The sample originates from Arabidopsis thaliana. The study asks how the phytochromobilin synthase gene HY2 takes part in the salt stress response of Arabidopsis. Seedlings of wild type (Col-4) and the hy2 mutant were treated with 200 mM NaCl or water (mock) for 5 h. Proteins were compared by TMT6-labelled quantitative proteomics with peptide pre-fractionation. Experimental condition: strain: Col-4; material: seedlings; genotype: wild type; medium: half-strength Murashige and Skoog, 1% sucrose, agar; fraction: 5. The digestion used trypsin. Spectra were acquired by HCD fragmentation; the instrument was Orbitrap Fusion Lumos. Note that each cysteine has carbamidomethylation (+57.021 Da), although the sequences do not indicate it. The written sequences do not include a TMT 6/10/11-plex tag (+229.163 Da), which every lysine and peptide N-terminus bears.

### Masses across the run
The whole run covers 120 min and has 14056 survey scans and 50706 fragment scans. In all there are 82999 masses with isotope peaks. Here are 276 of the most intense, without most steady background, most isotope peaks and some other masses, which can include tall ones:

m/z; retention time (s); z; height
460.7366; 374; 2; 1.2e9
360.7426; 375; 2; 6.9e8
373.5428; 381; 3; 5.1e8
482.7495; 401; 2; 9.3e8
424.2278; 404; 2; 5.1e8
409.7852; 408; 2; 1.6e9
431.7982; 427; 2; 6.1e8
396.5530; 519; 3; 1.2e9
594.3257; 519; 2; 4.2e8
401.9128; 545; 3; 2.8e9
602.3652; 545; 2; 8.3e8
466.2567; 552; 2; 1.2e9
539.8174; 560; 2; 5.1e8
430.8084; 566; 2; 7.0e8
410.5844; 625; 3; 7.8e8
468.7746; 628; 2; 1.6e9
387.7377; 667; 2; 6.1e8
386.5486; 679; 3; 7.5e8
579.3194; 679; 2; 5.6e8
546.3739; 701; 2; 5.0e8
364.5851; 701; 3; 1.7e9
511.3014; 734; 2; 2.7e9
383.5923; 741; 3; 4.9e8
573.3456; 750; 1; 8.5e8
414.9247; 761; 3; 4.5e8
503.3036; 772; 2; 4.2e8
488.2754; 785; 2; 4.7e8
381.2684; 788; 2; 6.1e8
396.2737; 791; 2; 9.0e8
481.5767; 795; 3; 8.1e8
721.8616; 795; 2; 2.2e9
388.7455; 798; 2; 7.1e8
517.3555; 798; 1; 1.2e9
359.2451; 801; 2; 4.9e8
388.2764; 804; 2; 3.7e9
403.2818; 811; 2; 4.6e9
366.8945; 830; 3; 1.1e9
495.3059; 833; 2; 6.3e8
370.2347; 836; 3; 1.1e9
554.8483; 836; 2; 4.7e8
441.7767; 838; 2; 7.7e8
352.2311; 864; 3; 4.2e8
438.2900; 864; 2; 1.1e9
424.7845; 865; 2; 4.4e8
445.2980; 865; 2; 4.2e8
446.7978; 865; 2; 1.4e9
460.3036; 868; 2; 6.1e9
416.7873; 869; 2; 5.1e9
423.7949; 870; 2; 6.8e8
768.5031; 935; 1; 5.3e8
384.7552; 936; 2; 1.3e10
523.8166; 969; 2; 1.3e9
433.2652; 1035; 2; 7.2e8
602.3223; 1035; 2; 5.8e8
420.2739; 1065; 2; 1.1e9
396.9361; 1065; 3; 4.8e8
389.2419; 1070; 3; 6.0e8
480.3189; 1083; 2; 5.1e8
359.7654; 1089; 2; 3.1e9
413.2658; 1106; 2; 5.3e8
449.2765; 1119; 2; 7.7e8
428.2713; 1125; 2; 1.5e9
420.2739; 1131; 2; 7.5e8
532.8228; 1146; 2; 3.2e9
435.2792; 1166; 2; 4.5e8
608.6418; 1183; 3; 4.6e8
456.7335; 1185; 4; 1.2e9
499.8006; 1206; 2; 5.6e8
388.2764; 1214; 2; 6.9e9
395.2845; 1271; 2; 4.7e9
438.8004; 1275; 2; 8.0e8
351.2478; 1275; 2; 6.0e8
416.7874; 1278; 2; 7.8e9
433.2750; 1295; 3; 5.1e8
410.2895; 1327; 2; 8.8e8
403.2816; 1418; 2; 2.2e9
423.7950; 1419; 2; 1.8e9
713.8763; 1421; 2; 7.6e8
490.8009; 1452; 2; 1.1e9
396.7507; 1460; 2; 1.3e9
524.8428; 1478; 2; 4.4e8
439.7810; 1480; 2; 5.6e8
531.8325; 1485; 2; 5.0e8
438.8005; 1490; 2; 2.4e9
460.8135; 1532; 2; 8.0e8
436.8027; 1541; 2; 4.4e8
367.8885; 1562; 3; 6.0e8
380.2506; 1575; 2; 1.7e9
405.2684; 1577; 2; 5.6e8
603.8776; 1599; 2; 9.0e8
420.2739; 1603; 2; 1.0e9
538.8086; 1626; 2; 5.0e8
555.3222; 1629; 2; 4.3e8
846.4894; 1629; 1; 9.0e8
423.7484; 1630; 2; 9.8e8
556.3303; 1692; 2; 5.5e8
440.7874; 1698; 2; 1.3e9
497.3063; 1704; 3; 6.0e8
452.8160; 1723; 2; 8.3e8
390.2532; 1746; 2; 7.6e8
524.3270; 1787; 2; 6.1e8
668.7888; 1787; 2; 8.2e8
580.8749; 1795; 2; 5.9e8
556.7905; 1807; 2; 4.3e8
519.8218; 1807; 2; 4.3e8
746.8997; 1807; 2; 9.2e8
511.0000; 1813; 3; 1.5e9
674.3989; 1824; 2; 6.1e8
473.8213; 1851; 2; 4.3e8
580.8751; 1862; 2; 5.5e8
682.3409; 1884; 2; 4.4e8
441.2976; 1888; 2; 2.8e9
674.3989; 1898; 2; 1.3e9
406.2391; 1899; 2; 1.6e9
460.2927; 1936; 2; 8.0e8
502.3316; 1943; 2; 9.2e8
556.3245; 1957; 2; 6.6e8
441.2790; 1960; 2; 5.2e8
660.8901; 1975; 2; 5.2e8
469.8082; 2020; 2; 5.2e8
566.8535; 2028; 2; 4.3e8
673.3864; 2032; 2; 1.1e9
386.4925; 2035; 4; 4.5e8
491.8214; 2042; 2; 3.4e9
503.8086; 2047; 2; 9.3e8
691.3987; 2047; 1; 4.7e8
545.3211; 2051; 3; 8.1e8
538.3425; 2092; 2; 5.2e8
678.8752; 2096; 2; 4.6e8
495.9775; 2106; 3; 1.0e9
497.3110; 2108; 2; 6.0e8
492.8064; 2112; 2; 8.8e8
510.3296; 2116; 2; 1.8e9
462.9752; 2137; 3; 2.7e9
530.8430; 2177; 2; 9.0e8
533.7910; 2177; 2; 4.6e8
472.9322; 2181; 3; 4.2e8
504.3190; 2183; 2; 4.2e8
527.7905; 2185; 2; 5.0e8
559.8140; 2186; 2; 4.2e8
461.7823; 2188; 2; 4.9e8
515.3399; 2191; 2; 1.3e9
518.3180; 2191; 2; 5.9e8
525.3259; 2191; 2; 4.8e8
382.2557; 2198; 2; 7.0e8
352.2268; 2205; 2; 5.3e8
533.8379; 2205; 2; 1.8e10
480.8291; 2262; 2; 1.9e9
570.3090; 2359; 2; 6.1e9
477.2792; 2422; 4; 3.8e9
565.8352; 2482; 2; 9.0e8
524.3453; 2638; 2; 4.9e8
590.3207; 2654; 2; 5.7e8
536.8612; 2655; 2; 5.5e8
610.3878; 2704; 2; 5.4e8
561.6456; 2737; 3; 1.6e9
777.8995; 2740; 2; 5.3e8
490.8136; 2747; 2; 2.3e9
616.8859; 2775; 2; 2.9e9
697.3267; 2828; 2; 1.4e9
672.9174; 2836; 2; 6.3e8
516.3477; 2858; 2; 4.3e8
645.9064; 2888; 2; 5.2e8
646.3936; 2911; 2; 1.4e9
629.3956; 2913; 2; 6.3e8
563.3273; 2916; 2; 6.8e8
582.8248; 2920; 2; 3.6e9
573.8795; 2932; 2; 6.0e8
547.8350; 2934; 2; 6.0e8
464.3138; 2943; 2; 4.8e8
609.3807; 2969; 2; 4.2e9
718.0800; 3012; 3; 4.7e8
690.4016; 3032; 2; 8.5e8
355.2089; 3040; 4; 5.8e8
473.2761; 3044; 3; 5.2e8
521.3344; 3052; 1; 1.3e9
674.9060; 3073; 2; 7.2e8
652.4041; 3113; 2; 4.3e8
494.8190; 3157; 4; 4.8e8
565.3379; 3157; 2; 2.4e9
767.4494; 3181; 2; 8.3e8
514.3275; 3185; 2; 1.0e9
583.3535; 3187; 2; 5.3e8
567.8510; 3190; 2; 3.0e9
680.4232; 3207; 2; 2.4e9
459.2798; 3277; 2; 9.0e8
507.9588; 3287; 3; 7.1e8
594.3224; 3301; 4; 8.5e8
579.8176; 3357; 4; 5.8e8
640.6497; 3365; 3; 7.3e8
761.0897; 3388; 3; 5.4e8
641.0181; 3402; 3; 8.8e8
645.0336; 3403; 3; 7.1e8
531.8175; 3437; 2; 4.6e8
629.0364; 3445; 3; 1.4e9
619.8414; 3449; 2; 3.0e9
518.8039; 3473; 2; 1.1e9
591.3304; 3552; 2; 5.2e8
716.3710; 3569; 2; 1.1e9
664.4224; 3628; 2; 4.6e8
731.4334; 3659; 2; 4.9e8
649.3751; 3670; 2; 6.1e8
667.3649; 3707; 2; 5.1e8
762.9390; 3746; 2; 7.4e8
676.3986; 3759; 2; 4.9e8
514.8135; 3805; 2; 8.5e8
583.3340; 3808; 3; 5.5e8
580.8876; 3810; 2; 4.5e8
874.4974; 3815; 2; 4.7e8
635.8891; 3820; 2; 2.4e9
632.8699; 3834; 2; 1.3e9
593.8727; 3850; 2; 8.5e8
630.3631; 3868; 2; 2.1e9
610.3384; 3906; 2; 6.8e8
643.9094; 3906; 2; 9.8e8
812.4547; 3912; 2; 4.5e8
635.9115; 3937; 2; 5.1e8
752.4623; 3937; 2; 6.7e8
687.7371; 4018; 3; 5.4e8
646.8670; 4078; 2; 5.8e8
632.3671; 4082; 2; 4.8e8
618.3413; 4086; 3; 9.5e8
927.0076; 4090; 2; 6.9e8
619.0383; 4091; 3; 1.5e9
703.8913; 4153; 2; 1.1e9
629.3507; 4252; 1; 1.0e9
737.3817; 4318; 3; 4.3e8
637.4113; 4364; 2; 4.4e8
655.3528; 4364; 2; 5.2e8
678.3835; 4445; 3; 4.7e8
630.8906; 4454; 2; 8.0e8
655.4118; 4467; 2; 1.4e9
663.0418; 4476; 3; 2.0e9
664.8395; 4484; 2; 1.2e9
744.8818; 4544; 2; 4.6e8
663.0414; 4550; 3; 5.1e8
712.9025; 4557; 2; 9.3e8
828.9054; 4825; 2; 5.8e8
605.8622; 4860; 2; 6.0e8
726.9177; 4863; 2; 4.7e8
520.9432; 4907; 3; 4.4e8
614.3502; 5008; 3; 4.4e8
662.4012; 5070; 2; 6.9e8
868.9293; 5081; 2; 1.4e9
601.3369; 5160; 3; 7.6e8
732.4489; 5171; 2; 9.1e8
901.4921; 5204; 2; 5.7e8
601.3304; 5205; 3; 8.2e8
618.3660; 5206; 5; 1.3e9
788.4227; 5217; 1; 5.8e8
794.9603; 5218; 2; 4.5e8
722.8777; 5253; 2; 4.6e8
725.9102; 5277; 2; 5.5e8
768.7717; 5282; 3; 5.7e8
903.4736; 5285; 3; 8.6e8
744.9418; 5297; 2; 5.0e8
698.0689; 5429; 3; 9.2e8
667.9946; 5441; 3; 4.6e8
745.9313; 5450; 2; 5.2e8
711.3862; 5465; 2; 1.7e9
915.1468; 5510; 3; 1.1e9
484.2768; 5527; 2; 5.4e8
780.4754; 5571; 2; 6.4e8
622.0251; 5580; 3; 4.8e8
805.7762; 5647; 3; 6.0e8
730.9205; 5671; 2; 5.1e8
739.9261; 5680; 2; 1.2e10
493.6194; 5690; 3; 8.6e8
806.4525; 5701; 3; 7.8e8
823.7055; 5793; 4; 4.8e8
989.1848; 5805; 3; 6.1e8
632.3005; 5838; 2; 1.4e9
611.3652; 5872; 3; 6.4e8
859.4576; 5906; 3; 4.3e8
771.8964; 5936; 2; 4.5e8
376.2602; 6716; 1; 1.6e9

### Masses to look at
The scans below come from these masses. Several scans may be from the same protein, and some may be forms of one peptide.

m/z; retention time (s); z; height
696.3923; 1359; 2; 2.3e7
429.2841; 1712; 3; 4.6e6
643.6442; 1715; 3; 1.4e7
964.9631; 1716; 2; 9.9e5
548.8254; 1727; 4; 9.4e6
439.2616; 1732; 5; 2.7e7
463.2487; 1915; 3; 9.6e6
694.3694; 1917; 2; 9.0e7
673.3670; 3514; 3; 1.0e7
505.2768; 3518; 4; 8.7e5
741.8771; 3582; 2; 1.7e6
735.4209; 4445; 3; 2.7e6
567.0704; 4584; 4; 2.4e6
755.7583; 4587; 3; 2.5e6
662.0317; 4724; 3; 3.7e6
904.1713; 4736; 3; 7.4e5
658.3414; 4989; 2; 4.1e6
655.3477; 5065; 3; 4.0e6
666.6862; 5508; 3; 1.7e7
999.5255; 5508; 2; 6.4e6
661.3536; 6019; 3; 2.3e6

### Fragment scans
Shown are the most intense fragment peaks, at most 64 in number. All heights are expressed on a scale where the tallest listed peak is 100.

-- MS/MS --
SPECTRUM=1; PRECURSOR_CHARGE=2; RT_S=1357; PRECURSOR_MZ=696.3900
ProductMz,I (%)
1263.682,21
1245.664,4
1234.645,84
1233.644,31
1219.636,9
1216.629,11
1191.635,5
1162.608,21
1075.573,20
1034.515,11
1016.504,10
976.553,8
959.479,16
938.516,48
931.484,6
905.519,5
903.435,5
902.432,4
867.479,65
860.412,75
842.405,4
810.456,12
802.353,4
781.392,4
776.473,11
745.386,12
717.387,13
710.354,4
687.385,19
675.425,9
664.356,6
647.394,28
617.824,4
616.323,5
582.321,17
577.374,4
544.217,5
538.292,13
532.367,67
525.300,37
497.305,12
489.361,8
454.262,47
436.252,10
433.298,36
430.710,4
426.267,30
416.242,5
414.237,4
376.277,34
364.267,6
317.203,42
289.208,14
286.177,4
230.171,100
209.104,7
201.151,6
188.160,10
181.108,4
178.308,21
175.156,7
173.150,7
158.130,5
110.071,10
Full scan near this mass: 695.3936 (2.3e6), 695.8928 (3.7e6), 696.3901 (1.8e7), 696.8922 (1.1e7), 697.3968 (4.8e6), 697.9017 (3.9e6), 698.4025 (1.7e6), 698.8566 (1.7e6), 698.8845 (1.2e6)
Proposed sequence: SHAGYDVGK (confident, 99%)
From: Beta-glucosidase 23 (BGLU23, Q9SR37)
Interpreted peaks:
230.171 cleaved tag
860.412 b6
532.367 y3
867.479 y6
938.516 y7
454.262 b2
317.203 b1
525.300 b3
433.298 y2
376.277 y1
426.267 a2
647.394 y4
1075.573 y8
687.385 precursor-H2O++
582.321 b4
959.479 b7
289.208 a1
717.387 a5
538.292 y8++
497.305 a3
810.456 y5
745.386 b5
1016.504 b8
436.252 b2-H2O
110.071 Imm-H
209.104 internal-HA
931.484 a7
842.405 b6-H2O
430.710 b6++
181.108 internal-HA-CO

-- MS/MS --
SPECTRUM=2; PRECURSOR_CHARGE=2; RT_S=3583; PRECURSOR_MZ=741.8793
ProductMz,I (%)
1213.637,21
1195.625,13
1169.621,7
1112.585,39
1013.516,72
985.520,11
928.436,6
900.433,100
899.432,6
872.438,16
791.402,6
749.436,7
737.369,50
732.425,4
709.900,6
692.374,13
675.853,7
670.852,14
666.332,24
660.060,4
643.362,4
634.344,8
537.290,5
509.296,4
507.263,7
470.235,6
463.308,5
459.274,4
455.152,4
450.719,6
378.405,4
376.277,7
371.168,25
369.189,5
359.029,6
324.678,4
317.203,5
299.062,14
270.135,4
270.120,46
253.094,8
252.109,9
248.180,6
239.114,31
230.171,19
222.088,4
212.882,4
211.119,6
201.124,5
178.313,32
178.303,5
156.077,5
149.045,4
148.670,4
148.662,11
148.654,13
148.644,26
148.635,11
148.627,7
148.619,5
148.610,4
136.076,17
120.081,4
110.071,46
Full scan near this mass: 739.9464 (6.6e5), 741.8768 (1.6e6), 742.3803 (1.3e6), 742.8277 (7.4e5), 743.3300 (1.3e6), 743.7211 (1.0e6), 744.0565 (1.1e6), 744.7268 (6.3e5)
Proposed sequence: SGYEAYLVTHN (confident, 99%)
From: Beta-glucosidase 23 (BGLU23, Q9SR37)
Interpreted peaks:
900.433 b6
1013.516 b7
737.369 b5
270.120 y2
110.071 Imm-H
1112.585 b8
239.114 internal-TH
371.168 y3
666.332 b4
1213.637 b9
230.171 cleaved tag
136.076 Imm-Y
872.438 a6
1195.625 b9-H2O
985.520 a7
252.109 y2-H2O
253.094 y2-NH3
675.853 b10++
470.235 y4
211.119 internal-TH-CO
317.203 b1
201.124 internal-VT
537.290 b3
509.296 a3

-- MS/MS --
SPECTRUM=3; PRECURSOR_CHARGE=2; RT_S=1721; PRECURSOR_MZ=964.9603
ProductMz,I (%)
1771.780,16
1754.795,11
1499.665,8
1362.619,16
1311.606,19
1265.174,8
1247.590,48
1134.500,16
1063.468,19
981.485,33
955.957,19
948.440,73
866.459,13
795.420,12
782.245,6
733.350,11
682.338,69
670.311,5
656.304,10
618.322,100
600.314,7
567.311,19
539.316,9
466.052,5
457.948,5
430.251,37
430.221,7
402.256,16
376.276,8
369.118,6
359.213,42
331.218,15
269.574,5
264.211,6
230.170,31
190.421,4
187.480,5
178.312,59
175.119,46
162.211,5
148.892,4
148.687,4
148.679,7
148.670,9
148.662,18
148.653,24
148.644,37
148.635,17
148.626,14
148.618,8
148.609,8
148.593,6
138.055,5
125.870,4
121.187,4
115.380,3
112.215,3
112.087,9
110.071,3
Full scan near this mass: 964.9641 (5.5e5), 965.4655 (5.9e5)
Proposed sequence: EAHDLADSQDGASIDR (confident, 99%)
From: Beta-glucosidase 23 (BGLU23, Q9SR37)
Interpreted peaks:
618.322 y6
948.440 y9
682.338 b4
1247.590 y12
175.119 y1
359.213 b1
430.251 b2
981.485 b7
230.170 cleaved tag
955.957 precursor-H2O++
1063.468 y10
1311.606 b10
567.311 b3
1362.619 y13
1134.500 y11
402.256 a2
331.218 a1
866.459 b6
795.420 b5
1754.795 b15
733.350 y7
656.304 b10++
539.316 a3
112.087 Imm-R-NH3
1499.665 y14
600.314 y6-H2O
110.071 Imm-H

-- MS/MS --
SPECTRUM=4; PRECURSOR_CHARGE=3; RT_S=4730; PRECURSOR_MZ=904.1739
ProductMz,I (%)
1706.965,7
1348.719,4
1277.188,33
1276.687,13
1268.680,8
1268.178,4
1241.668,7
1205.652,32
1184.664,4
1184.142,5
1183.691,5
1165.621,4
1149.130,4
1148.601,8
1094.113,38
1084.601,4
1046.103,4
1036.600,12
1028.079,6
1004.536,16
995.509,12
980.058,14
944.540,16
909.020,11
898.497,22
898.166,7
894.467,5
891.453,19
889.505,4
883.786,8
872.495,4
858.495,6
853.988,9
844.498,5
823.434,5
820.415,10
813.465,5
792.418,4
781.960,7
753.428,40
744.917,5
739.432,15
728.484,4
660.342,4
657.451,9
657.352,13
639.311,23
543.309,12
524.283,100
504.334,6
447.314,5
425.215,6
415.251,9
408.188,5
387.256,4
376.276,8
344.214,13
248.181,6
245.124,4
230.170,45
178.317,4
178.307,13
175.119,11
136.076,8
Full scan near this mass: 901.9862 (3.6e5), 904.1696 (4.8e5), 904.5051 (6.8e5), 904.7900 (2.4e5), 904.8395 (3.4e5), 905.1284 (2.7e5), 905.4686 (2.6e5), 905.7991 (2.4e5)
Proposed sequence: NAQNYAIGSKPLTAALN(+0.98)VYSR (confident, 99%)
From: Beta-glucosidase 23 (BGLU23, Q9SR37)
Interpreted peaks:
524.283 y4
230.170 cleaved tag
753.428 b10++
1094.113 b17++
1205.652 y11
639.311 y5
898.497 precursor-NH3+++
891.453 b6
944.540 b14++
1004.536 b7
980.058 b15++
344.214 b1
657.352 b4
1036.600 b16++
995.509 y9
543.309 b3
909.020 b13++
175.119 y1
820.415 b5
415.251 b2
853.988 y14++
136.076 Imm-Y
898.166 precursor-H2O+++
781.960 y12++
1706.965 y14
1028.079 b16-NH3++
858.495 b12++
425.215 y3
408.188 y3-NH3
1184.142 y20++
744.917 b10-NH3++
823.434 y7
894.467 y8
245.124 y2-NH3
792.418 a5
387.256 a2
1084.601 y18++

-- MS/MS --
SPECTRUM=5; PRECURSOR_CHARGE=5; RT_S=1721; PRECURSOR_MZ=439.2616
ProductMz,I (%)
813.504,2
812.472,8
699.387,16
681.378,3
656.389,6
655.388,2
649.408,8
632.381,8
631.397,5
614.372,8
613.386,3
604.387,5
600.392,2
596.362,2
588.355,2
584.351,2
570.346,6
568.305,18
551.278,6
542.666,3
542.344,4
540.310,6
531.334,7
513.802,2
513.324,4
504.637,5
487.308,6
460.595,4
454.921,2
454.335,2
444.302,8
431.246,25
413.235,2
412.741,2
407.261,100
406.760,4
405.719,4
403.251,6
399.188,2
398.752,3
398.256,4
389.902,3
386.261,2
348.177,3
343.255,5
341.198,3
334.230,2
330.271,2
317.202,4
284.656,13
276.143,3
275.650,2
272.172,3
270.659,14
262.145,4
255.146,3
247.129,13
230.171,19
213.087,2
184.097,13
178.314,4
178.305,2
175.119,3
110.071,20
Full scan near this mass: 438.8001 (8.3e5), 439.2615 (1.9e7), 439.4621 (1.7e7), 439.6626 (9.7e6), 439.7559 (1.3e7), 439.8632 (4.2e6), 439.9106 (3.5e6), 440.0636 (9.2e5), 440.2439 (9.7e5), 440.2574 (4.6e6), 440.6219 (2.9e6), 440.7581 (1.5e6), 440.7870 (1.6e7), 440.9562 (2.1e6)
Proposed sequence: SNHLEKPDPSKPR (confident, 99%)
From: Beta-glucosidase 23 (BGLU23, Q9SR37)
Interpreted peaks:
407.261 y5++
431.246 b2
110.071 Imm-H
230.171 cleaved tag
568.305 b3
699.387 internal-EKPD
284.656 b3++
487.308 internal-EK
551.278 b3-NH3
540.310 a3
570.346 internal-KPD
403.251 a2
504.637 y9+++
398.256 y5-H2O++
460.595 b8+++
405.719 b5++
317.202 b1
389.902 b6+++
341.198 b4++
276.143 b3-NH3++
272.172 y2
175.119 y1
398.752 y5-NH3++
255.146 y2-NH3
584.351 b6++
213.087 internal-PD
600.392 internal-LEK
413.235 b2-H2O
275.650 b3-H2O++

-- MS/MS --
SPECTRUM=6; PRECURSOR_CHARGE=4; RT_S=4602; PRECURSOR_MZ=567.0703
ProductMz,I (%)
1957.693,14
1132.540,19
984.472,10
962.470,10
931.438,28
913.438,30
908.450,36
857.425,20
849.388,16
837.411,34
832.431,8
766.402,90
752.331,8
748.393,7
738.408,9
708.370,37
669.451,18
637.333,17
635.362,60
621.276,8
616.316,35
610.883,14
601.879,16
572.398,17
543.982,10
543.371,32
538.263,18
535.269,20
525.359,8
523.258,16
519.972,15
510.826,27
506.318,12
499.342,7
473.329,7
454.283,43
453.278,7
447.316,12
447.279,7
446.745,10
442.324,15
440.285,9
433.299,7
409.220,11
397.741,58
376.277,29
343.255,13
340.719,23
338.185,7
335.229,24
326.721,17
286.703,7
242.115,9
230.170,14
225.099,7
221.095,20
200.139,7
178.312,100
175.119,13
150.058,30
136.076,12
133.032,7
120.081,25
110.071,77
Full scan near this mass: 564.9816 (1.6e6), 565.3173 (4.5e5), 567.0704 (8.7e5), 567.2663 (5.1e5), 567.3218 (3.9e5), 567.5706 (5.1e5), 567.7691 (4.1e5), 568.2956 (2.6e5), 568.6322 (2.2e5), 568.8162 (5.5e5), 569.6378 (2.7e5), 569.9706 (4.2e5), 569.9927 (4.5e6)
Proposed sequence: LVTHNLLISHAEAVEAYR (confident, 99%)
From: Beta-glucosidase 23 (BGLU23, Q9SR37)
Interpreted peaks:
110.071 Imm-H
397.741 b5++
454.283 b6++
708.370 y6
908.450 y8
837.411 y7
543.371 b3
510.826 b7++
340.719 b4++
1132.540 y10
538.263 y4
637.333 y5
601.879 b9-H2O++
523.258 y9++
442.324 b2
519.972 b12+++
230.170 cleaved tag
610.883 b9++
343.255 b1
175.119 y1
136.076 Imm-Y
409.220 y3
525.359 b3-H2O
453.278 b10+++
225.099 internal-SH
338.185 y2

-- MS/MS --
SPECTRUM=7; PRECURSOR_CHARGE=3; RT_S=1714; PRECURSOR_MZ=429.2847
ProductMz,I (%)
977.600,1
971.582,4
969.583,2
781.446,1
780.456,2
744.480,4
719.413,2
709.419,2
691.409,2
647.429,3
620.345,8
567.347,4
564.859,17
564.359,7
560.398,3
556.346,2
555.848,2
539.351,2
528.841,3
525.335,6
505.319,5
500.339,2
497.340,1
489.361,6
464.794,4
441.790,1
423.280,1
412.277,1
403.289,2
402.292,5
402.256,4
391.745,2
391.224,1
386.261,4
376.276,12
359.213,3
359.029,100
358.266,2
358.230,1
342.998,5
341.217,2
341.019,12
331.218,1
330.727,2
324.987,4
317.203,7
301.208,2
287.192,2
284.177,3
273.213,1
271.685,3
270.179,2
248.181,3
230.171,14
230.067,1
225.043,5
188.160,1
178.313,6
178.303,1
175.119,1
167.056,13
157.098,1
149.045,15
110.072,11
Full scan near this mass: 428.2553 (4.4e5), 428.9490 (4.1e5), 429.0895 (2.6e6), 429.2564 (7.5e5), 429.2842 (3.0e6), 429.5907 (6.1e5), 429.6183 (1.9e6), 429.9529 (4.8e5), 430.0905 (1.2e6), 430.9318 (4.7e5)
Proposed sequence: GVRPSALK (probable, 95%); or GVRPSAIK (unlikely, 5%)
From: Beta-glucosidase 23 (BGLU23, Q9SR37) (or a close relative)
Interpreted peaks under the best match:
230.171 cleaved tag
376.276 y1
489.361 y2
525.335 b3-NH3
744.480 y5
386.261 b2
560.398 y3
271.685 b3++
647.429 y4
780.456 b6-NH3
287.192 b1
709.419 b5-NH3
358.266 a2
441.790 y6-H2O++
423.280 precursor-H2O+++

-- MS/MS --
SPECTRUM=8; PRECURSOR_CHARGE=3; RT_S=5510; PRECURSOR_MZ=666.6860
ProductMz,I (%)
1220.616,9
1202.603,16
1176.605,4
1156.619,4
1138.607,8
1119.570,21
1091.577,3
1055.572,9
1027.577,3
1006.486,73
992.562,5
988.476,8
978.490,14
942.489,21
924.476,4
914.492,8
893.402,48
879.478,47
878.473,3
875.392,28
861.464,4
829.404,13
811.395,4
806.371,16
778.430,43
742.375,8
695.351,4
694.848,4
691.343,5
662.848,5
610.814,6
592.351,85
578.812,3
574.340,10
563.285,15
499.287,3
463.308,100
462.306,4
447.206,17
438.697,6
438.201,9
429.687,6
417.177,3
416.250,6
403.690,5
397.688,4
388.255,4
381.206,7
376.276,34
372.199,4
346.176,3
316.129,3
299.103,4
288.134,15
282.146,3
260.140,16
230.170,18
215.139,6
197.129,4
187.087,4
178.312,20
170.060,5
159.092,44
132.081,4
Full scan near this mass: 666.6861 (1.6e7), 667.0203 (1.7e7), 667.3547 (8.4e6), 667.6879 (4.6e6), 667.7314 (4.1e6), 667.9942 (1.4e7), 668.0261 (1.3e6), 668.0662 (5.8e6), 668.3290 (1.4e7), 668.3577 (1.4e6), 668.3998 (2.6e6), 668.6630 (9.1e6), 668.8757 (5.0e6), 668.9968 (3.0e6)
Proposed sequence: WM(+15.99)QDSLITWESK (confident, 99%)
From: Beta-glucosidase 23 (BGLU23, Q9SR37)
Interpreted peaks:
463.308 y2
592.351 y3
1006.486 b6
893.402 b5
879.478 y5
159.092 Imm-W
778.430 y4
376.276 y1
875.392 b5-H2O
1119.570 b7
942.489 b6-CH4SO
230.170 cleaved tag
260.140 internal-TW-CO
1202.603 b8-H2O
806.371 b4
288.134 internal-TW
563.285 b2
978.490 a6
829.404 b5-CH4SO
574.340 y3-H2O
1055.572 b7-CH4SO
1220.616 b8
742.375 b4-CH4SO
988.476 b6-H2O
381.206 y4-NH3++
215.139 internal-IT
416.250 b1
992.562 y6
691.343 b3
861.464 y5-H2O
1156.619 b8-CH4SO
388.255 a1
197.129 internal-IT-H2O
316.129 internal-WE
417.177 internal-TWE
499.287 b2-CH4SO
1091.577 a7

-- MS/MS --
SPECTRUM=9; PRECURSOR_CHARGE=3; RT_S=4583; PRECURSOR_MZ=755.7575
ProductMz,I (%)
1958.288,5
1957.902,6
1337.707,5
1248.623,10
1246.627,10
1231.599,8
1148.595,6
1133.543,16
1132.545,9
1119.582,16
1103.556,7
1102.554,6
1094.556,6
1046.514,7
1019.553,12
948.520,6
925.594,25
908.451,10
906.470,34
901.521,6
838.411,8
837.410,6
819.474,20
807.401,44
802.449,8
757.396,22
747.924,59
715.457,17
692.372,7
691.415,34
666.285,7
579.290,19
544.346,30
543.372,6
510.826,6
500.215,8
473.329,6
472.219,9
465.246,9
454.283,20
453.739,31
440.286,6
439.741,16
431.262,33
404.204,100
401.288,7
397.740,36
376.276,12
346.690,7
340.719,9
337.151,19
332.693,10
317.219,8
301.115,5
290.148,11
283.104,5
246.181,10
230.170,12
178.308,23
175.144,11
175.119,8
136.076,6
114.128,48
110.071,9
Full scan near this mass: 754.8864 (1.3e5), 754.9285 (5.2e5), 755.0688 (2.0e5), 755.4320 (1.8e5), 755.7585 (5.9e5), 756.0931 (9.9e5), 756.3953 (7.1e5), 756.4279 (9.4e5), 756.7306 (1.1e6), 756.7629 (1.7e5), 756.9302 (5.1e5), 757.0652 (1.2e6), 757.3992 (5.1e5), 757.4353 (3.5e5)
Same neutral mass as scan 6, at another charge and at about the same time. The peaks in common include that scan's b4++, b5++, b6++, b7++, y1, y7, y8 and y10.
Proposed sequence: LVTHNLLISHAEAVEAYR (probable, 90%)
From: Beta-glucosidase 23 (BGLU23, Q9SR37)
Interpreted peaks:
397.740 b5++
454.283 b6++
230.170 cleaved tag
908.451 y8
110.071 Imm-H
340.719 b4++
1132.545 y10
175.119 y1
510.826 b7++
136.076 Imm-Y
543.372 b3
837.410 y7

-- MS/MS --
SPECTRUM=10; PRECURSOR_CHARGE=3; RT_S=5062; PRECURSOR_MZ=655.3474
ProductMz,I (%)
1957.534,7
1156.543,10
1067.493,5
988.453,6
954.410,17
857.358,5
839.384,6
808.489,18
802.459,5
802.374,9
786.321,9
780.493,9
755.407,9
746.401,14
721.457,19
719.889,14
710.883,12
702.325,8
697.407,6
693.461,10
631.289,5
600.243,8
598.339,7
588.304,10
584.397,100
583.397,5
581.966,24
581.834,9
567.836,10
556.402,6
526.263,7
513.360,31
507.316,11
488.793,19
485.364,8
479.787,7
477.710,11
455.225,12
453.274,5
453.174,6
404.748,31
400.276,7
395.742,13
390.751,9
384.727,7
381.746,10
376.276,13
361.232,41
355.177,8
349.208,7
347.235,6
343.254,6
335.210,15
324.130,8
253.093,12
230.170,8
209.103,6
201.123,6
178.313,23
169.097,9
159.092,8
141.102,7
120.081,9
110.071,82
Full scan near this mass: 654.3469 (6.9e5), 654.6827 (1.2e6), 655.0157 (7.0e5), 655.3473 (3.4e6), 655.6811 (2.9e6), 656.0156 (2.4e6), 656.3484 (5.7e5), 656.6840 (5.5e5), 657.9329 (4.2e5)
Proposed sequence: IGIAHSPAWFEAHDLA (confident, 99%)
From: Beta-glucosidase 23 (BGLU23, Q9SR37)
Interpreted peaks:
584.397 b4
110.071 Imm-H
361.232 b5++
404.748 b6++
513.360 b3
721.457 b5
488.793 b8++
808.489 b6
746.401 b12-H2O++
719.889 b11++
395.742 b6-H2O++
455.225 y4
253.093 internal-HD
710.883 b11-H2O++
1156.543 y10
693.461 a5
755.407 b12++
780.493 a6
802.374 y7
120.081 Imm-F
581.834 b9++
169.097 internal-PA
230.170 cleaved tag
324.130 internal-AHD
702.325 internal-PAWFEA
485.364 a3
355.177 internal-PAW
159.092 Imm-W
526.263 y5
400.276 b2
479.787 b8-H2O++
141.102 internal-PA-CO
453.174 internal-EAHD
209.103 internal-AH
556.402 a4
988.453 y8
343.254 b1
453.274 b7++
631.289 internal-PAWFE

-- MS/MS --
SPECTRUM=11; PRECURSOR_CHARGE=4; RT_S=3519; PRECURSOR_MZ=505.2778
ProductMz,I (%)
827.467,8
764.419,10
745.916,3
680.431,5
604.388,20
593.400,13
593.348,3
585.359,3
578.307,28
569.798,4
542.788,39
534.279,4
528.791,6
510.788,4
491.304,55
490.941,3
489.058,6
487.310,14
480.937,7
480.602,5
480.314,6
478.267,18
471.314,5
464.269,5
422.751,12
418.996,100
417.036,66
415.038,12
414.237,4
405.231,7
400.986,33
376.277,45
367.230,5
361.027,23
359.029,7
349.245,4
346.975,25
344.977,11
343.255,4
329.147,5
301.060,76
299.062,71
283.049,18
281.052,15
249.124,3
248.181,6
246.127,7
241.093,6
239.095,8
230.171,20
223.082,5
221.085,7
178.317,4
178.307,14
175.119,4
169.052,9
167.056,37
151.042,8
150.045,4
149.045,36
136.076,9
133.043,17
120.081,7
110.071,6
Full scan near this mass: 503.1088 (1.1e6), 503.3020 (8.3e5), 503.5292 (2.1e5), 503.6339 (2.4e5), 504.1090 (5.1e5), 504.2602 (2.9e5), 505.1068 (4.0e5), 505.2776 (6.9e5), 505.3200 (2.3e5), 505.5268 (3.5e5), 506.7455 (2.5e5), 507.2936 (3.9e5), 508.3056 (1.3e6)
Proposed sequence: HLLSM(+15.99)QEAVCIDK (confident, 99%)
From: Beta-glucosidase 23 (BGLU23, Q9SR37)
Interpreted peaks:
491.304 y2
376.277 y1
542.788 b7++
578.307 b8++
230.171 cleaved tag
604.388 y3
478.267 b6++
133.043 Imm-C(cam)
593.400 b3
764.419 y4
827.467 b5
405.231 b5-H2O++
110.071 Imm-H
480.314 b2
680.431 b4
367.230 b1
329.147 internal-QEA
534.279 b7-NH3++
569.798 b8-NH3++
414.237 b5++

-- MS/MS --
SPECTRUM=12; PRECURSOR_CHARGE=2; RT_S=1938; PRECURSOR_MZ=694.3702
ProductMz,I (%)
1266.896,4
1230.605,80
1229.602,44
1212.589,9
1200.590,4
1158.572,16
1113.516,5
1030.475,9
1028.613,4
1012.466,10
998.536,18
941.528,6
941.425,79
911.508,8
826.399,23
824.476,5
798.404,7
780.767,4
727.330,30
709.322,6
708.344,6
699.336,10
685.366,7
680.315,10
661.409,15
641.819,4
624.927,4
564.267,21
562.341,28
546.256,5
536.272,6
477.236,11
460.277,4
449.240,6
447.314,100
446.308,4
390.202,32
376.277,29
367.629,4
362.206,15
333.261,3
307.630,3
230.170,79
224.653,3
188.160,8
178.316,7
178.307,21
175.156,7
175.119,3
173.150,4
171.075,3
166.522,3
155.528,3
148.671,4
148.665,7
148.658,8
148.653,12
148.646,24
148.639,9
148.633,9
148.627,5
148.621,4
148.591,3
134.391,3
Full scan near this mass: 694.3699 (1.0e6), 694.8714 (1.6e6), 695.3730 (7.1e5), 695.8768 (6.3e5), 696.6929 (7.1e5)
Proposed sequence: CSSYVN(+0.98)AK (confident, 99%)
From: Beta-glucosidase 23 (BGLU23, Q9SR37)
Interpreted peaks:
447.314 y2
941.425 b6
230.170 cleaved tag
390.202 b1
727.330 b4
376.277 y1
562.341 y3
826.399 b5
564.267 b3
998.536 y7
362.206 a1
661.409 y4
477.236 b2
1012.466 b7
699.336 a4
911.508 y6
798.404 a5
685.366 precursor-H2O++
536.272 a3
709.322 b4-H2O
449.240 a2
546.256 b3-H2O
824.476 y5

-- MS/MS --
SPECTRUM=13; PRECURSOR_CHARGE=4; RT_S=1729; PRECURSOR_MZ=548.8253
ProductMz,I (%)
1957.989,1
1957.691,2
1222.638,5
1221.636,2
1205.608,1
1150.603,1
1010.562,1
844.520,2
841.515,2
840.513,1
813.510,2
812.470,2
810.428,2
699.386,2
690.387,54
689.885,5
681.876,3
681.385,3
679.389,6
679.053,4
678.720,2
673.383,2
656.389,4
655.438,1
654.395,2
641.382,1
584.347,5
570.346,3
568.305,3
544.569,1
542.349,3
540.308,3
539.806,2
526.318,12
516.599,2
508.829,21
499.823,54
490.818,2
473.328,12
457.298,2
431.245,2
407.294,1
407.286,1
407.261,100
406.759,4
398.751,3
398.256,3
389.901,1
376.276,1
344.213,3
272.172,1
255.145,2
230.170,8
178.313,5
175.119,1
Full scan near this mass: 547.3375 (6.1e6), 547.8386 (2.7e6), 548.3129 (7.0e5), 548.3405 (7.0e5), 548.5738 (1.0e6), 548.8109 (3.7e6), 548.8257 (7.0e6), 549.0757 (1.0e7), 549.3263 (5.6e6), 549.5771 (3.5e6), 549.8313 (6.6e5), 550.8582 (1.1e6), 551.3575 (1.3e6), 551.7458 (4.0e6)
Same neutral mass as scan 5, at another charge and at about the same time. Recurring here: that scan's b2, b3, b6++, b6+++, y1, y2 and y5++.
Proposed sequence: SNHLEKPDPSKPR (confident, 99%)
From: Beta-glucosidase 23 (BGLU23, Q9SR37)
Interpreted peaks:
407.261 y5++
690.387 b8++
230.170 cleaved tag
584.347 b6++
568.305 b3
570.346 internal-KPD
542.349 internal-PSK
398.256 y5-H2O++
681.385 b4
398.751 y5-NH3++
540.308 a3
681.876 b8-NH3++
431.245 b2
813.510 y5
810.428 b5
699.386 internal-EKPD
255.145 y2-NH3
272.172 y2
544.569 precursor-NH3++++
175.119 y1
389.901 b6+++

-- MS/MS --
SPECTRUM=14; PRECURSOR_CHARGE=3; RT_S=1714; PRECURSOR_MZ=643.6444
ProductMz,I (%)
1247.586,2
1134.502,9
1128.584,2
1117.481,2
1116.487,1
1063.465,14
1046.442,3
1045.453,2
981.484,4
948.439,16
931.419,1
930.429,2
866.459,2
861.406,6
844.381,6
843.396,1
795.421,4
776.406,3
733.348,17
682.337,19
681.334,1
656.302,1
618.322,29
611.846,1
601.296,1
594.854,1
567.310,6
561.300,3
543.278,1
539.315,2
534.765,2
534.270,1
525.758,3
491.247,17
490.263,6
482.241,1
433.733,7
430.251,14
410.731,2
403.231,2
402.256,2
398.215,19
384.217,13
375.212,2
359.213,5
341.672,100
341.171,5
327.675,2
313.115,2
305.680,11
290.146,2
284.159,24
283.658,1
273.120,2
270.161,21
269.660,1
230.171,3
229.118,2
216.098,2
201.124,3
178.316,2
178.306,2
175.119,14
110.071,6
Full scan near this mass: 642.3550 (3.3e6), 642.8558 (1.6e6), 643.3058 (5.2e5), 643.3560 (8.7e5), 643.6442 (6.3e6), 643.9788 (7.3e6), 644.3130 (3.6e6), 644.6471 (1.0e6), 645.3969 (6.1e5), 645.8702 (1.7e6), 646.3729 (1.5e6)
Same neutral mass as scan 3, in a different charge state and at about the same time. Recurring here: that scan's b10++, y1, y6, y7, y9, y10, y11 and y12.
Proposed sequence: EAHDLADSQDGASIDR (confident, 99%)
From: Beta-glucosidase 23 (BGLU23, Q9SR37)
Interpreted peaks:
341.672 b4++
618.322 y6
284.159 b3++
398.215 b5++
682.337 b4
491.247 b7++
733.348 y7
948.439 y9
175.119 y1
1063.465 y10
430.251 b2
1134.502 y11
433.733 b6++
490.263 y4
844.381 y8-NH3
567.310 b3
110.071 Imm-H
861.406 y8
359.213 b1
795.421 b5
981.484 b7
230.171 cleaved tag
201.124 internal-SI
525.758 b8-H2O++
1046.442 y10-NH3
561.300 y5
539.315 a3
402.256 a2
1045.453 y10-H2O
866.459 b6
273.120 y2-NH3
534.765 b8++
1247.586 y12
229.118 internal-DL
1117.481 y11-NH3
930.429 y9-H2O
216.098 internal-SQ
290.146 y2
403.231 y3
1116.487 y11-H2O
931.419 y9-NH3
482.241 b7-H2O++
656.302 b10++
843.396 y8-H2O
601.296 y6-NH3

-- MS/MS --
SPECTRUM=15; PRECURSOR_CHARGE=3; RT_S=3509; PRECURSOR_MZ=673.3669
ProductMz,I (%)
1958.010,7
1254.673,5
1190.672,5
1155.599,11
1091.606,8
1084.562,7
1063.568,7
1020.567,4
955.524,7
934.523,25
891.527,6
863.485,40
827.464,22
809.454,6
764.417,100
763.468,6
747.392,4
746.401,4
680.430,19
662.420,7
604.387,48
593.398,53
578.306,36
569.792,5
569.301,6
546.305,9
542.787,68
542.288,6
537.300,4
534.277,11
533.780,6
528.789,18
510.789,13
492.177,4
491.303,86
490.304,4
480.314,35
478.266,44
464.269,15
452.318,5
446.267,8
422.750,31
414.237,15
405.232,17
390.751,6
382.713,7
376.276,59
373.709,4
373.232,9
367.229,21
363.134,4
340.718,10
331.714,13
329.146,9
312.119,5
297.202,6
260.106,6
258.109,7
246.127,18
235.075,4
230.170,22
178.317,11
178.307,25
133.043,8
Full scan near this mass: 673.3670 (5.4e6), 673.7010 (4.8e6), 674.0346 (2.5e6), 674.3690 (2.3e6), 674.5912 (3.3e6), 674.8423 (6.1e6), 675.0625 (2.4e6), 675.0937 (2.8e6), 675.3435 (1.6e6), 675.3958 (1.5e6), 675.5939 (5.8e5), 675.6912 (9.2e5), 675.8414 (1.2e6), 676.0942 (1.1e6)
Same neutral mass as scan 11, at another charge and at about the same time. Shared peaks include scan 11's b5++, b6++, b7++, b8++, y1, y2, y3 and y4.
Proposed sequence: HLLSM(+15.99)QEAVCIDK (confident, 99%)
From: Beta-glucosidase 23 (BGLU23, Q9SR37)
Interpreted peaks:
764.417 y4
491.303 y2
542.787 b7++
376.276 y1
593.398 b3
604.387 y3
478.266 b6++
863.485 y5
578.306 b8++
480.314 b2
934.523 y6
230.170 cleaved tag
827.464 b5
367.229 b1
680.430 b4
405.232 b5-H2O++
414.237 b5++
331.714 b4-H2O++
534.277 b7-NH3++
1155.599 b8
340.718 b4++
329.146 internal-QEA
133.043 Imm-C(cam)
1091.606 b8-CH4SO
1063.568 y7
1084.562 b7
662.420 b4-H2O
382.713 y4++
955.524 b6
258.109 internal-QE
763.468 b5-CH4SO
533.780 b7-H2O++
260.106 internal-VC
569.301 b8-H2O++
809.454 b5-H2O
297.202 b3++
891.527 b6-CH4SO
452.318 a2
1190.672 b9-CH4SO
569.792 b8-NH3++
1254.673 b9
746.401 y4-H2O
747.392 y4-NH3
235.075 internal-SM(+15.99)
373.709 y4-H2O++
492.177 internal-SM(+15.99)QE
1020.567 b7-CH4SO
363.134 internal-SM(+15.99)Q

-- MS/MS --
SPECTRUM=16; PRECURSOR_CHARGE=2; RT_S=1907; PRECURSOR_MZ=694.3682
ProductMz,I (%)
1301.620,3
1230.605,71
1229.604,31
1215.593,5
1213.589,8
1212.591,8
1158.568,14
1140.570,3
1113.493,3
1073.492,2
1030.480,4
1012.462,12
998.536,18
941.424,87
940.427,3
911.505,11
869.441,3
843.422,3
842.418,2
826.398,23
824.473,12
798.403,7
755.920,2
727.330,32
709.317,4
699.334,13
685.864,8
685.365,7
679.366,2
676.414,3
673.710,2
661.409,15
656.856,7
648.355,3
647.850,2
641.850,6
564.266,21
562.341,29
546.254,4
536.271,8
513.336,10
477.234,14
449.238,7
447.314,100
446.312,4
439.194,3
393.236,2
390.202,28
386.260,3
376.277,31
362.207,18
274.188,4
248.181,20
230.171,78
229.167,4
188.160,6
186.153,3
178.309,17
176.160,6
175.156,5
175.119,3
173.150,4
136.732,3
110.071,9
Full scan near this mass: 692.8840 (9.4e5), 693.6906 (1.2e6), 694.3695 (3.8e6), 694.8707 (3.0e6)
Same precursor as scan 12. Shared peaks include that scan's b7, y1, y2, y3, y4, y5, y6 and y7.
Proposed sequence: CSSYVN(+0.98)AK (confident, 99%)
From: Beta-glucosidase 23 (BGLU23, Q9SR37)
Interpreted peaks:
447.314 y2
941.424 b6
230.171 cleaved tag
727.330 b4
376.277 y1
562.341 y3
390.202 b1
826.398 b5
564.266 b3
998.536 y7
362.207 a1
661.409 y4
477.234 b2
699.334 a4
1012.462 b7
824.473 y5
911.505 y6
536.271 a3
685.864 precursor-H2O++ isotope
449.238 a2
798.403 a5
685.365 precursor-H2O++
546.254 b3-H2O
709.317 b4-H2O

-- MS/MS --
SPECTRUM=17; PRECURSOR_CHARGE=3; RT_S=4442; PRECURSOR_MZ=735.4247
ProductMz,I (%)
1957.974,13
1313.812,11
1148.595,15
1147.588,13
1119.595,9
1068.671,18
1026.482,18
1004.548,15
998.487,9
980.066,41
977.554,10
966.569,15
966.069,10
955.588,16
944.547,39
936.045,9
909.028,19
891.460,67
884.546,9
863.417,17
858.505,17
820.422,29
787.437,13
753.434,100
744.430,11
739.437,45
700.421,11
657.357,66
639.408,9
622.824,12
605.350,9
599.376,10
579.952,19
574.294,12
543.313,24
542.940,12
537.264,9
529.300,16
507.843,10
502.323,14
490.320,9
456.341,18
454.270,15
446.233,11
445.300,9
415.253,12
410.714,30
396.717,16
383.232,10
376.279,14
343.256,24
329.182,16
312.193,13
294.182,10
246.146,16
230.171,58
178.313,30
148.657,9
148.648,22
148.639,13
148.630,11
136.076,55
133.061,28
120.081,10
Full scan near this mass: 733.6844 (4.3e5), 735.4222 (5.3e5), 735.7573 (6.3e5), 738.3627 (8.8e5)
Compared with scan 4, this peptide measures about 506.25 Da lighter. Shared peaks include scan 4's b5, b6, b7, b10++, b12++, b13++, b14++ and b15++. Moved by the same mass: scan 4's y5 to 133.061 (y1 here).
Proposed sequence: NAQNYAIGSKPLTAALN (probable, 90%)
From: Beta-glucosidase 23 (BGLU23, Q9SR37)
Interpreted peaks:
753.434 b10++
891.460 b6
657.357 b4
230.171 cleaved tag
136.076 Imm-Y
980.066 b15++
944.547 b14++
820.422 b5
133.061 y1
543.313 b3
909.028 b13++
858.505 b12++
246.146 y2
1004.548 b7
1148.595 b9
454.270 internal-PLTAA
502.323 internal-GSK
312.193 internal-PLT
415.253 b2
1313.812 y11
744.430 b10-H2O++
383.232 internal-PLTA
294.182 internal-PLT-H2O
599.376 internal-GSKP
445.300 internal-SK

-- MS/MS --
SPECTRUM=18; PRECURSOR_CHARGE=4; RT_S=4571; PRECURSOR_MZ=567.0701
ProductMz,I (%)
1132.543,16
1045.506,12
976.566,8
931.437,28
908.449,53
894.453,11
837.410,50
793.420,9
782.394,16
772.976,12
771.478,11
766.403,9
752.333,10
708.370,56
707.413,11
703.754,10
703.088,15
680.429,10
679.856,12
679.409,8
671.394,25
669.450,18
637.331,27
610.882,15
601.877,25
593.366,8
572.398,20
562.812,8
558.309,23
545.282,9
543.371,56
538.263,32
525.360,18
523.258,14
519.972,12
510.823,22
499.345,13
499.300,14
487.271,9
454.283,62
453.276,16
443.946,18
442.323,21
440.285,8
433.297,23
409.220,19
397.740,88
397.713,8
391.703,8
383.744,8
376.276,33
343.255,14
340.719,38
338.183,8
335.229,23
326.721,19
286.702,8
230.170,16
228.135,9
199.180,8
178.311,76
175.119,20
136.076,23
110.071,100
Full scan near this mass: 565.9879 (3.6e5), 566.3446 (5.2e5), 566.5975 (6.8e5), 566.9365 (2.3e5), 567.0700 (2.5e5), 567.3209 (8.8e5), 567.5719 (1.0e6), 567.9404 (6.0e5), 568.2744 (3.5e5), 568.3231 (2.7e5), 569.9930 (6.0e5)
The same neutral mass as scan 9, in a different charge state and at about the same time. Recurring here: that scan's b4++, b5++, b6++, b7++, y1, y7, y8 and y10.
Proposed sequence: LVTHNLLISHAEAVEAYR (confident, 99%)
From: Beta-glucosidase 23 (BGLU23, Q9SR37)
Interpreted peaks:
110.071 Imm-H
397.740 b5++
454.283 b6++
708.370 y6
543.371 b3
908.449 y8
837.410 y7
340.719 b4++
538.263 y4
637.331 y5
601.877 b9-H2O++
136.076 Imm-Y
510.823 b7++
442.323 b2
175.119 y1
409.220 y3
525.360 b3-H2O
230.170 cleaved tag
1132.543 y10
453.276 b10+++
610.882 b9++
523.258 y9++
343.255 b1
519.972 b12+++
679.856 y12++
1045.506 y9
680.429 b4
793.420 y14++
228.135 internal-NL
338.183 y2
562.812 precursor-NH3++++
679.409 b10++

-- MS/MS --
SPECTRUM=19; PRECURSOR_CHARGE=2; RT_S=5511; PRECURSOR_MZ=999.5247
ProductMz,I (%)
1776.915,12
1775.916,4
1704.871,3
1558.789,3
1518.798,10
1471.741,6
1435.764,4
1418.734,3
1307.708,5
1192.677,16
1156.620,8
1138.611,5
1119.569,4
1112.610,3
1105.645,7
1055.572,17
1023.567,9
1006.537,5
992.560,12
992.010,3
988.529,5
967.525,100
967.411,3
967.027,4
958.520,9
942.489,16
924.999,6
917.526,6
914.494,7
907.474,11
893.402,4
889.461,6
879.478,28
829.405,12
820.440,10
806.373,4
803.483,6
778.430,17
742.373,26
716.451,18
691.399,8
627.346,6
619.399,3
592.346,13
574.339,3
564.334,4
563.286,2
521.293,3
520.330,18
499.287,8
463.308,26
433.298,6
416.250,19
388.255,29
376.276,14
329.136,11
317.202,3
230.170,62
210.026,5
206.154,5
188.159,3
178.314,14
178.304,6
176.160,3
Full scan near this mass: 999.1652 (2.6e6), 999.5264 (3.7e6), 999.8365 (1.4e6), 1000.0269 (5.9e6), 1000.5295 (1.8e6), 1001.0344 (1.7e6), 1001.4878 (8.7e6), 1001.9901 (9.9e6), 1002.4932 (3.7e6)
Same neutral mass as scan 8, in a different charge state and at about the same time. The peaks in common include scan 8's b5, b7, y1, y2, y3, y4, y5 and y6.
Proposed sequence: WM(+15.99)QDSLITWESK (confident, 99%)
From: Beta-glucosidase 23 (BGLU23, Q9SR37)
Interpreted peaks:
967.525 precursor-CH4SO++
230.170 cleaved tag
388.255 a1
879.478 y5
742.373 b4-CH4SO
463.308 y2
416.250 b1
778.430 y4
1055.572 b7-CH4SO
1192.677 y8
942.489 b6-CH4SO
376.276 y1
592.346 y3
829.405 b5-CH4SO
992.560 y6
1518.798 y11-CH4SO
1156.620 b8-CH4SO
499.287 b2-CH4SO
1105.645 y7
1471.741 b10-CH4SO
627.346 b3-CH4SO
1307.708 y9
1119.569 b7
1435.764 y10
893.402 b5
806.373 b4
574.339 y3-H2O
1418.734 y10-NH3
563.286 b2

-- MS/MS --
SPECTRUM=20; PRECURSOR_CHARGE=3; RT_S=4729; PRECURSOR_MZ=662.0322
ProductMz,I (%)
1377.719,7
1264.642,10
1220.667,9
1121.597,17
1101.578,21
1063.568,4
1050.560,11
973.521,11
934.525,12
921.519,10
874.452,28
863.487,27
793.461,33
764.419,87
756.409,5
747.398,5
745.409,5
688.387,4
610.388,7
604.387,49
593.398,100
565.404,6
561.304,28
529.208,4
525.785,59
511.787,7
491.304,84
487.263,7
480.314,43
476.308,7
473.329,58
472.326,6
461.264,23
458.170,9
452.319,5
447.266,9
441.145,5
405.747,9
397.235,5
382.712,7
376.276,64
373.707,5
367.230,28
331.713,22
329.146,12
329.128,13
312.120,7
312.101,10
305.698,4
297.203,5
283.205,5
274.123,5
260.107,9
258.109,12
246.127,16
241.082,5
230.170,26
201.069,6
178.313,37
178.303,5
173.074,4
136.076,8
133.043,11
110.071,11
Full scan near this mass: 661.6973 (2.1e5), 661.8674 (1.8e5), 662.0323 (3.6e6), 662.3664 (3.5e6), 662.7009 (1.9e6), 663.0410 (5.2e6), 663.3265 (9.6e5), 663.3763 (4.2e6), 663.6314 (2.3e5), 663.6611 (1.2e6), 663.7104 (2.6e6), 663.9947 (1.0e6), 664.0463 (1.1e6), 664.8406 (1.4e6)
Against scan 15, this peptide measures about 34.00 Da lighter. Shared peaks include scan 15's y1, y2, y3, y4, y4++, y5, y6 and y7. Moved by the same mass, divided by the ion's charge: scan 15's b5 to 793.461, b5++ to 397.235, b6 to 921.519, b6++ to 461.264, b7 to 1050.560.
Proposed sequence: HLLS(-18.01)MQEAVCIDK (probable, 90%)
From: Beta-glucosidase 23 (BGLU23, Q9SR37)
Interpreted peaks:
593.398 b3
764.419 y4
491.304 y2
376.276 y1
525.785 b7++
604.387 y3
480.314 b2
793.461 b5
561.304 b8++
367.230 b1
863.487 y5
230.170 cleaved tag
461.264 b6++
331.713 b4++
1121.597 b8
246.127 internal-CI-CO
329.128 internal-S(-18.01)MQ
329.146 internal-QEA
934.525 y6
258.109 internal-QE
1050.560 b7
133.043 Imm-C(cam)
110.071 Imm-H
921.519 b6
458.170 internal-S(-18.01)MQE
1220.667 b9
260.107 internal-MQ
382.712 y4++
201.069 internal-S(-18.01)M
565.404 a3
397.235 b5++
747.398 b11++
297.203 b3++
452.319 a2
373.707 y4-H2O++
274.123 internal-CI
1063.568 y7
173.074 internal-S(-18.01)M-CO

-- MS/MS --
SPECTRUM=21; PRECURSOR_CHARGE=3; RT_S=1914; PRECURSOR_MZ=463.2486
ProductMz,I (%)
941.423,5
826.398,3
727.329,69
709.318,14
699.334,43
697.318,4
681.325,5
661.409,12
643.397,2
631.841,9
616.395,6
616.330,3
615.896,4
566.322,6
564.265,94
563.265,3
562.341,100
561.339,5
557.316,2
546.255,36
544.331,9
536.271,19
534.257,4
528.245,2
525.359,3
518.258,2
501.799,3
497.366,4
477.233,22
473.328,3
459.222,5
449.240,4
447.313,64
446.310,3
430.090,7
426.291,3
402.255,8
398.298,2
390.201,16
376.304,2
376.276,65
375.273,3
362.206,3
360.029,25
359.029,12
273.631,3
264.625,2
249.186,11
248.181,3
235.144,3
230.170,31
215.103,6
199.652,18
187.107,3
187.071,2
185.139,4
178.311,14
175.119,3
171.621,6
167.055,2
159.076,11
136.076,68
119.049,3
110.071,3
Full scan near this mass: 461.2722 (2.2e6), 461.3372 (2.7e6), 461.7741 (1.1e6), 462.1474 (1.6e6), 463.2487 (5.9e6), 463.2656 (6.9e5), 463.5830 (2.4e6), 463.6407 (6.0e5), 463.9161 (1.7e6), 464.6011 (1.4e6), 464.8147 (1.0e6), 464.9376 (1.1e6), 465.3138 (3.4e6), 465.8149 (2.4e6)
Same neutral mass as scan 12, in a different charge state and at about the same time. Recurring here: that scan's b3, b4, b5, b6, y1, y2, y3 and y4.
Proposed sequence: CSSYVN(+0.98)AK (confident, 99%)
From: Beta-glucosidase 23 (BGLU23, Q9SR37)
Interpreted peaks:
562.341 y3
564.265 b3
727.329 b4
136.076 Imm-Y
376.276 y1
447.313 y2
699.334 a4
546.255 b3-H2O
230.170 cleaved tag
477.233 b2
536.271 a3
390.201 b1
709.318 b4-H2O
661.409 y4
159.076 internal-N(+0.98)A-CO
544.331 y3-H2O
215.103 internal-VN(+0.98)
459.222 b2-H2O
941.423 b6
449.240 a2
826.398 b5
362.206 a1
187.107 internal-VN(+0.98)-CO
187.071 internal-N(+0.98)A
643.397 y4-H2O

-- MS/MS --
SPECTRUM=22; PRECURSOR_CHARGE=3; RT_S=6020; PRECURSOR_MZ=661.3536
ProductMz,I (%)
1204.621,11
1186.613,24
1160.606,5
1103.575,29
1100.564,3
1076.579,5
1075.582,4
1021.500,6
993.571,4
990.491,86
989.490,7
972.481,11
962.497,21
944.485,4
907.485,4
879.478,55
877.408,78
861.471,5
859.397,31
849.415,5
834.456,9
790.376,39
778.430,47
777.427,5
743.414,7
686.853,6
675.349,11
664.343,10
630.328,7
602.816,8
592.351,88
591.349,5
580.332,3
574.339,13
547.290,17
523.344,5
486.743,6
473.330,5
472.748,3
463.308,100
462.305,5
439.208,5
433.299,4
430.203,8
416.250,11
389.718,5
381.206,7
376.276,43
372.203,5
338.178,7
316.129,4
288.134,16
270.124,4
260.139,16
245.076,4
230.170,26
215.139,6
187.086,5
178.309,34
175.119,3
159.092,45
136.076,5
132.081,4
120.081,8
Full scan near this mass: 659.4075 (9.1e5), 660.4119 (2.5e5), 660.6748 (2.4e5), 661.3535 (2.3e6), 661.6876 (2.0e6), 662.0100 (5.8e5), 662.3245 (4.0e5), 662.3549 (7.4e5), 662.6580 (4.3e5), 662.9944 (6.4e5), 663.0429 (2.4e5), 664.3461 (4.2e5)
Against scan 19, the neutral mass is about 16.00 Da lighter. Recurring here: scan 19's b1, y1, y2, y3, y4 and y5. Moved by the same mass: scan 19's b2 to 547.290, b4 to 790.376, b5 to 877.408, b7 to 1103.575.
Proposed sequence: WMQDSLITWESK (confident, 99%)
From: Beta-glucosidase 23 (BGLU23, Q9SR37)
Interpreted peaks:
463.308 y2
592.351 y3
990.491 b6
877.408 b5
879.478 y5
778.430 y4
159.092 Imm-W
376.276 y1
790.376 b4
859.397 b5-H2O
1103.575 b7
230.170 cleaved tag
1186.613 b8-H2O
962.497 a6
547.290 b2
288.134 internal-TW
260.139 internal-TW-CO
574.339 y3-H2O
1204.621 b8
972.481 b6-H2O
675.349 b3
416.250 b1
381.206 y4-NH3++
215.139 internal-IT
1076.579 a7 isotope
861.471 y5-H2O
849.415 a5
389.718 y4++
1075.582 a7
270.124 internal-TW-H2O
316.129 internal-WE

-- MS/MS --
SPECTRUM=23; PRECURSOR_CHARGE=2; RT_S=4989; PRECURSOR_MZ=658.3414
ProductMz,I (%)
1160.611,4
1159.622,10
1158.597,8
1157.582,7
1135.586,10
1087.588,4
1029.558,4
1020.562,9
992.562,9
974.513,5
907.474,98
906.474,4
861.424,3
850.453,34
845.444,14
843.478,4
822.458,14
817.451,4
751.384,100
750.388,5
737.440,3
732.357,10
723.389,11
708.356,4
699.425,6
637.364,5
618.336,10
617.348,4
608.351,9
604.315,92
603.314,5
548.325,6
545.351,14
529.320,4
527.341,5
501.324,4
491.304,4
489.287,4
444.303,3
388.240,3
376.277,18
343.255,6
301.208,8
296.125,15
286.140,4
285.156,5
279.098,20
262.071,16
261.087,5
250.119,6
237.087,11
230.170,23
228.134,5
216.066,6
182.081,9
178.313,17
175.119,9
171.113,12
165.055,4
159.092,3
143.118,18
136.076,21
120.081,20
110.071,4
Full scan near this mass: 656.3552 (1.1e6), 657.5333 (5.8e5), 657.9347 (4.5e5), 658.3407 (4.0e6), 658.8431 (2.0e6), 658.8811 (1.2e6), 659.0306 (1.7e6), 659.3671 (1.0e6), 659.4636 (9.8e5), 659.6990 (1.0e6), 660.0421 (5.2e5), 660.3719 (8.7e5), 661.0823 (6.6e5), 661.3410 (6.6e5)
Proposed sequence: ASTDFVGLNY (confident, 99%)
From: Beta-glucosidase 23 (BGLU23, Q9SR37)
Interpreted peaks:
751.384 b5
907.474 b7
604.315 b4
850.453 b6
230.170 cleaved tag
136.076 Imm-Y
120.081 Imm-F
279.098 y2-NH3
143.118 internal-GL-CO
296.125 y2
822.458 a6
171.113 internal-GL
723.389 a5
182.081 y1
992.562 a8
1020.562 b8
301.208 b1
285.156 internal-GLN
228.134 internal-LN
489.287 b3
388.240 b2

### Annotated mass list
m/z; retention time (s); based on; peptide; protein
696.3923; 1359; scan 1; SHAGYDVGK; BGLU23
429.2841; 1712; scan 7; GVRPSALK; BGLU23 (or a close relative)
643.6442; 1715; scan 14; EAHDLADSQDGASIDR; BGLU23
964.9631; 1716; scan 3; EAHDLADSQDGASIDR; BGLU23
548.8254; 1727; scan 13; SNHLEKPDPSKPR; BGLU23
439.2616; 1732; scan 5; SNHLEKPDPSKPR; BGLU23
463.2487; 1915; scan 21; CSSYVN(+0.98)AK; BGLU23
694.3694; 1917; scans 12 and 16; CSSYVN(+0.98)AK; BGLU23
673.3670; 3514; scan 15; HLLSM(+15.99)QEAVCIDK; BGLU23
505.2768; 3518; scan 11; HLLSM(+15.99)QEAVCIDK; BGLU23
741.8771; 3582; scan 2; SGYEAYLVTHN; BGLU23
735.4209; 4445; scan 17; NAQNYAIGSKPLTAALN; BGLU23
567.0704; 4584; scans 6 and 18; LVTHNLLISHAEAVEAYR; BGLU23
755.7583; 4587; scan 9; LVTHNLLISHAEAVEAYR; BGLU23
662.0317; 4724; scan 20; HLLS(-18.01)MQEAVCIDK; BGLU23
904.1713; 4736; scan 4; NAQNYAIGSKPLTAALN(+0.98)VYSR; BGLU23
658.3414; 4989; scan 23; ASTDFVGLNY; BGLU23
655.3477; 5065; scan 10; IGIAHSPAWFEAHDLA; BGLU23
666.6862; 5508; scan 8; WM(+15.99)QDSLITWESK; BGLU23
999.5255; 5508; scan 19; WM(+15.99)QDSLITWESK; BGLU23
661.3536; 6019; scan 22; WMQDSLITWESK; BGLU23

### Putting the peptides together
- Scans 1, 2, 3, 4, 5, 6, 7, 8, 9, 10, 11, 12, 13, 14, 15, 16, 17, 18, 19, 20, 21, 22 and 23: 13 peptides of Beta-glucosidase 23 (BGLU23, Q9SR37). These scans cover residues 208-216, 222-229, 235-258, 268-293, 336-345, 351-396, 447-459 and 513-520 of its 524 residues. 1 of the peptides could also come from a close relative.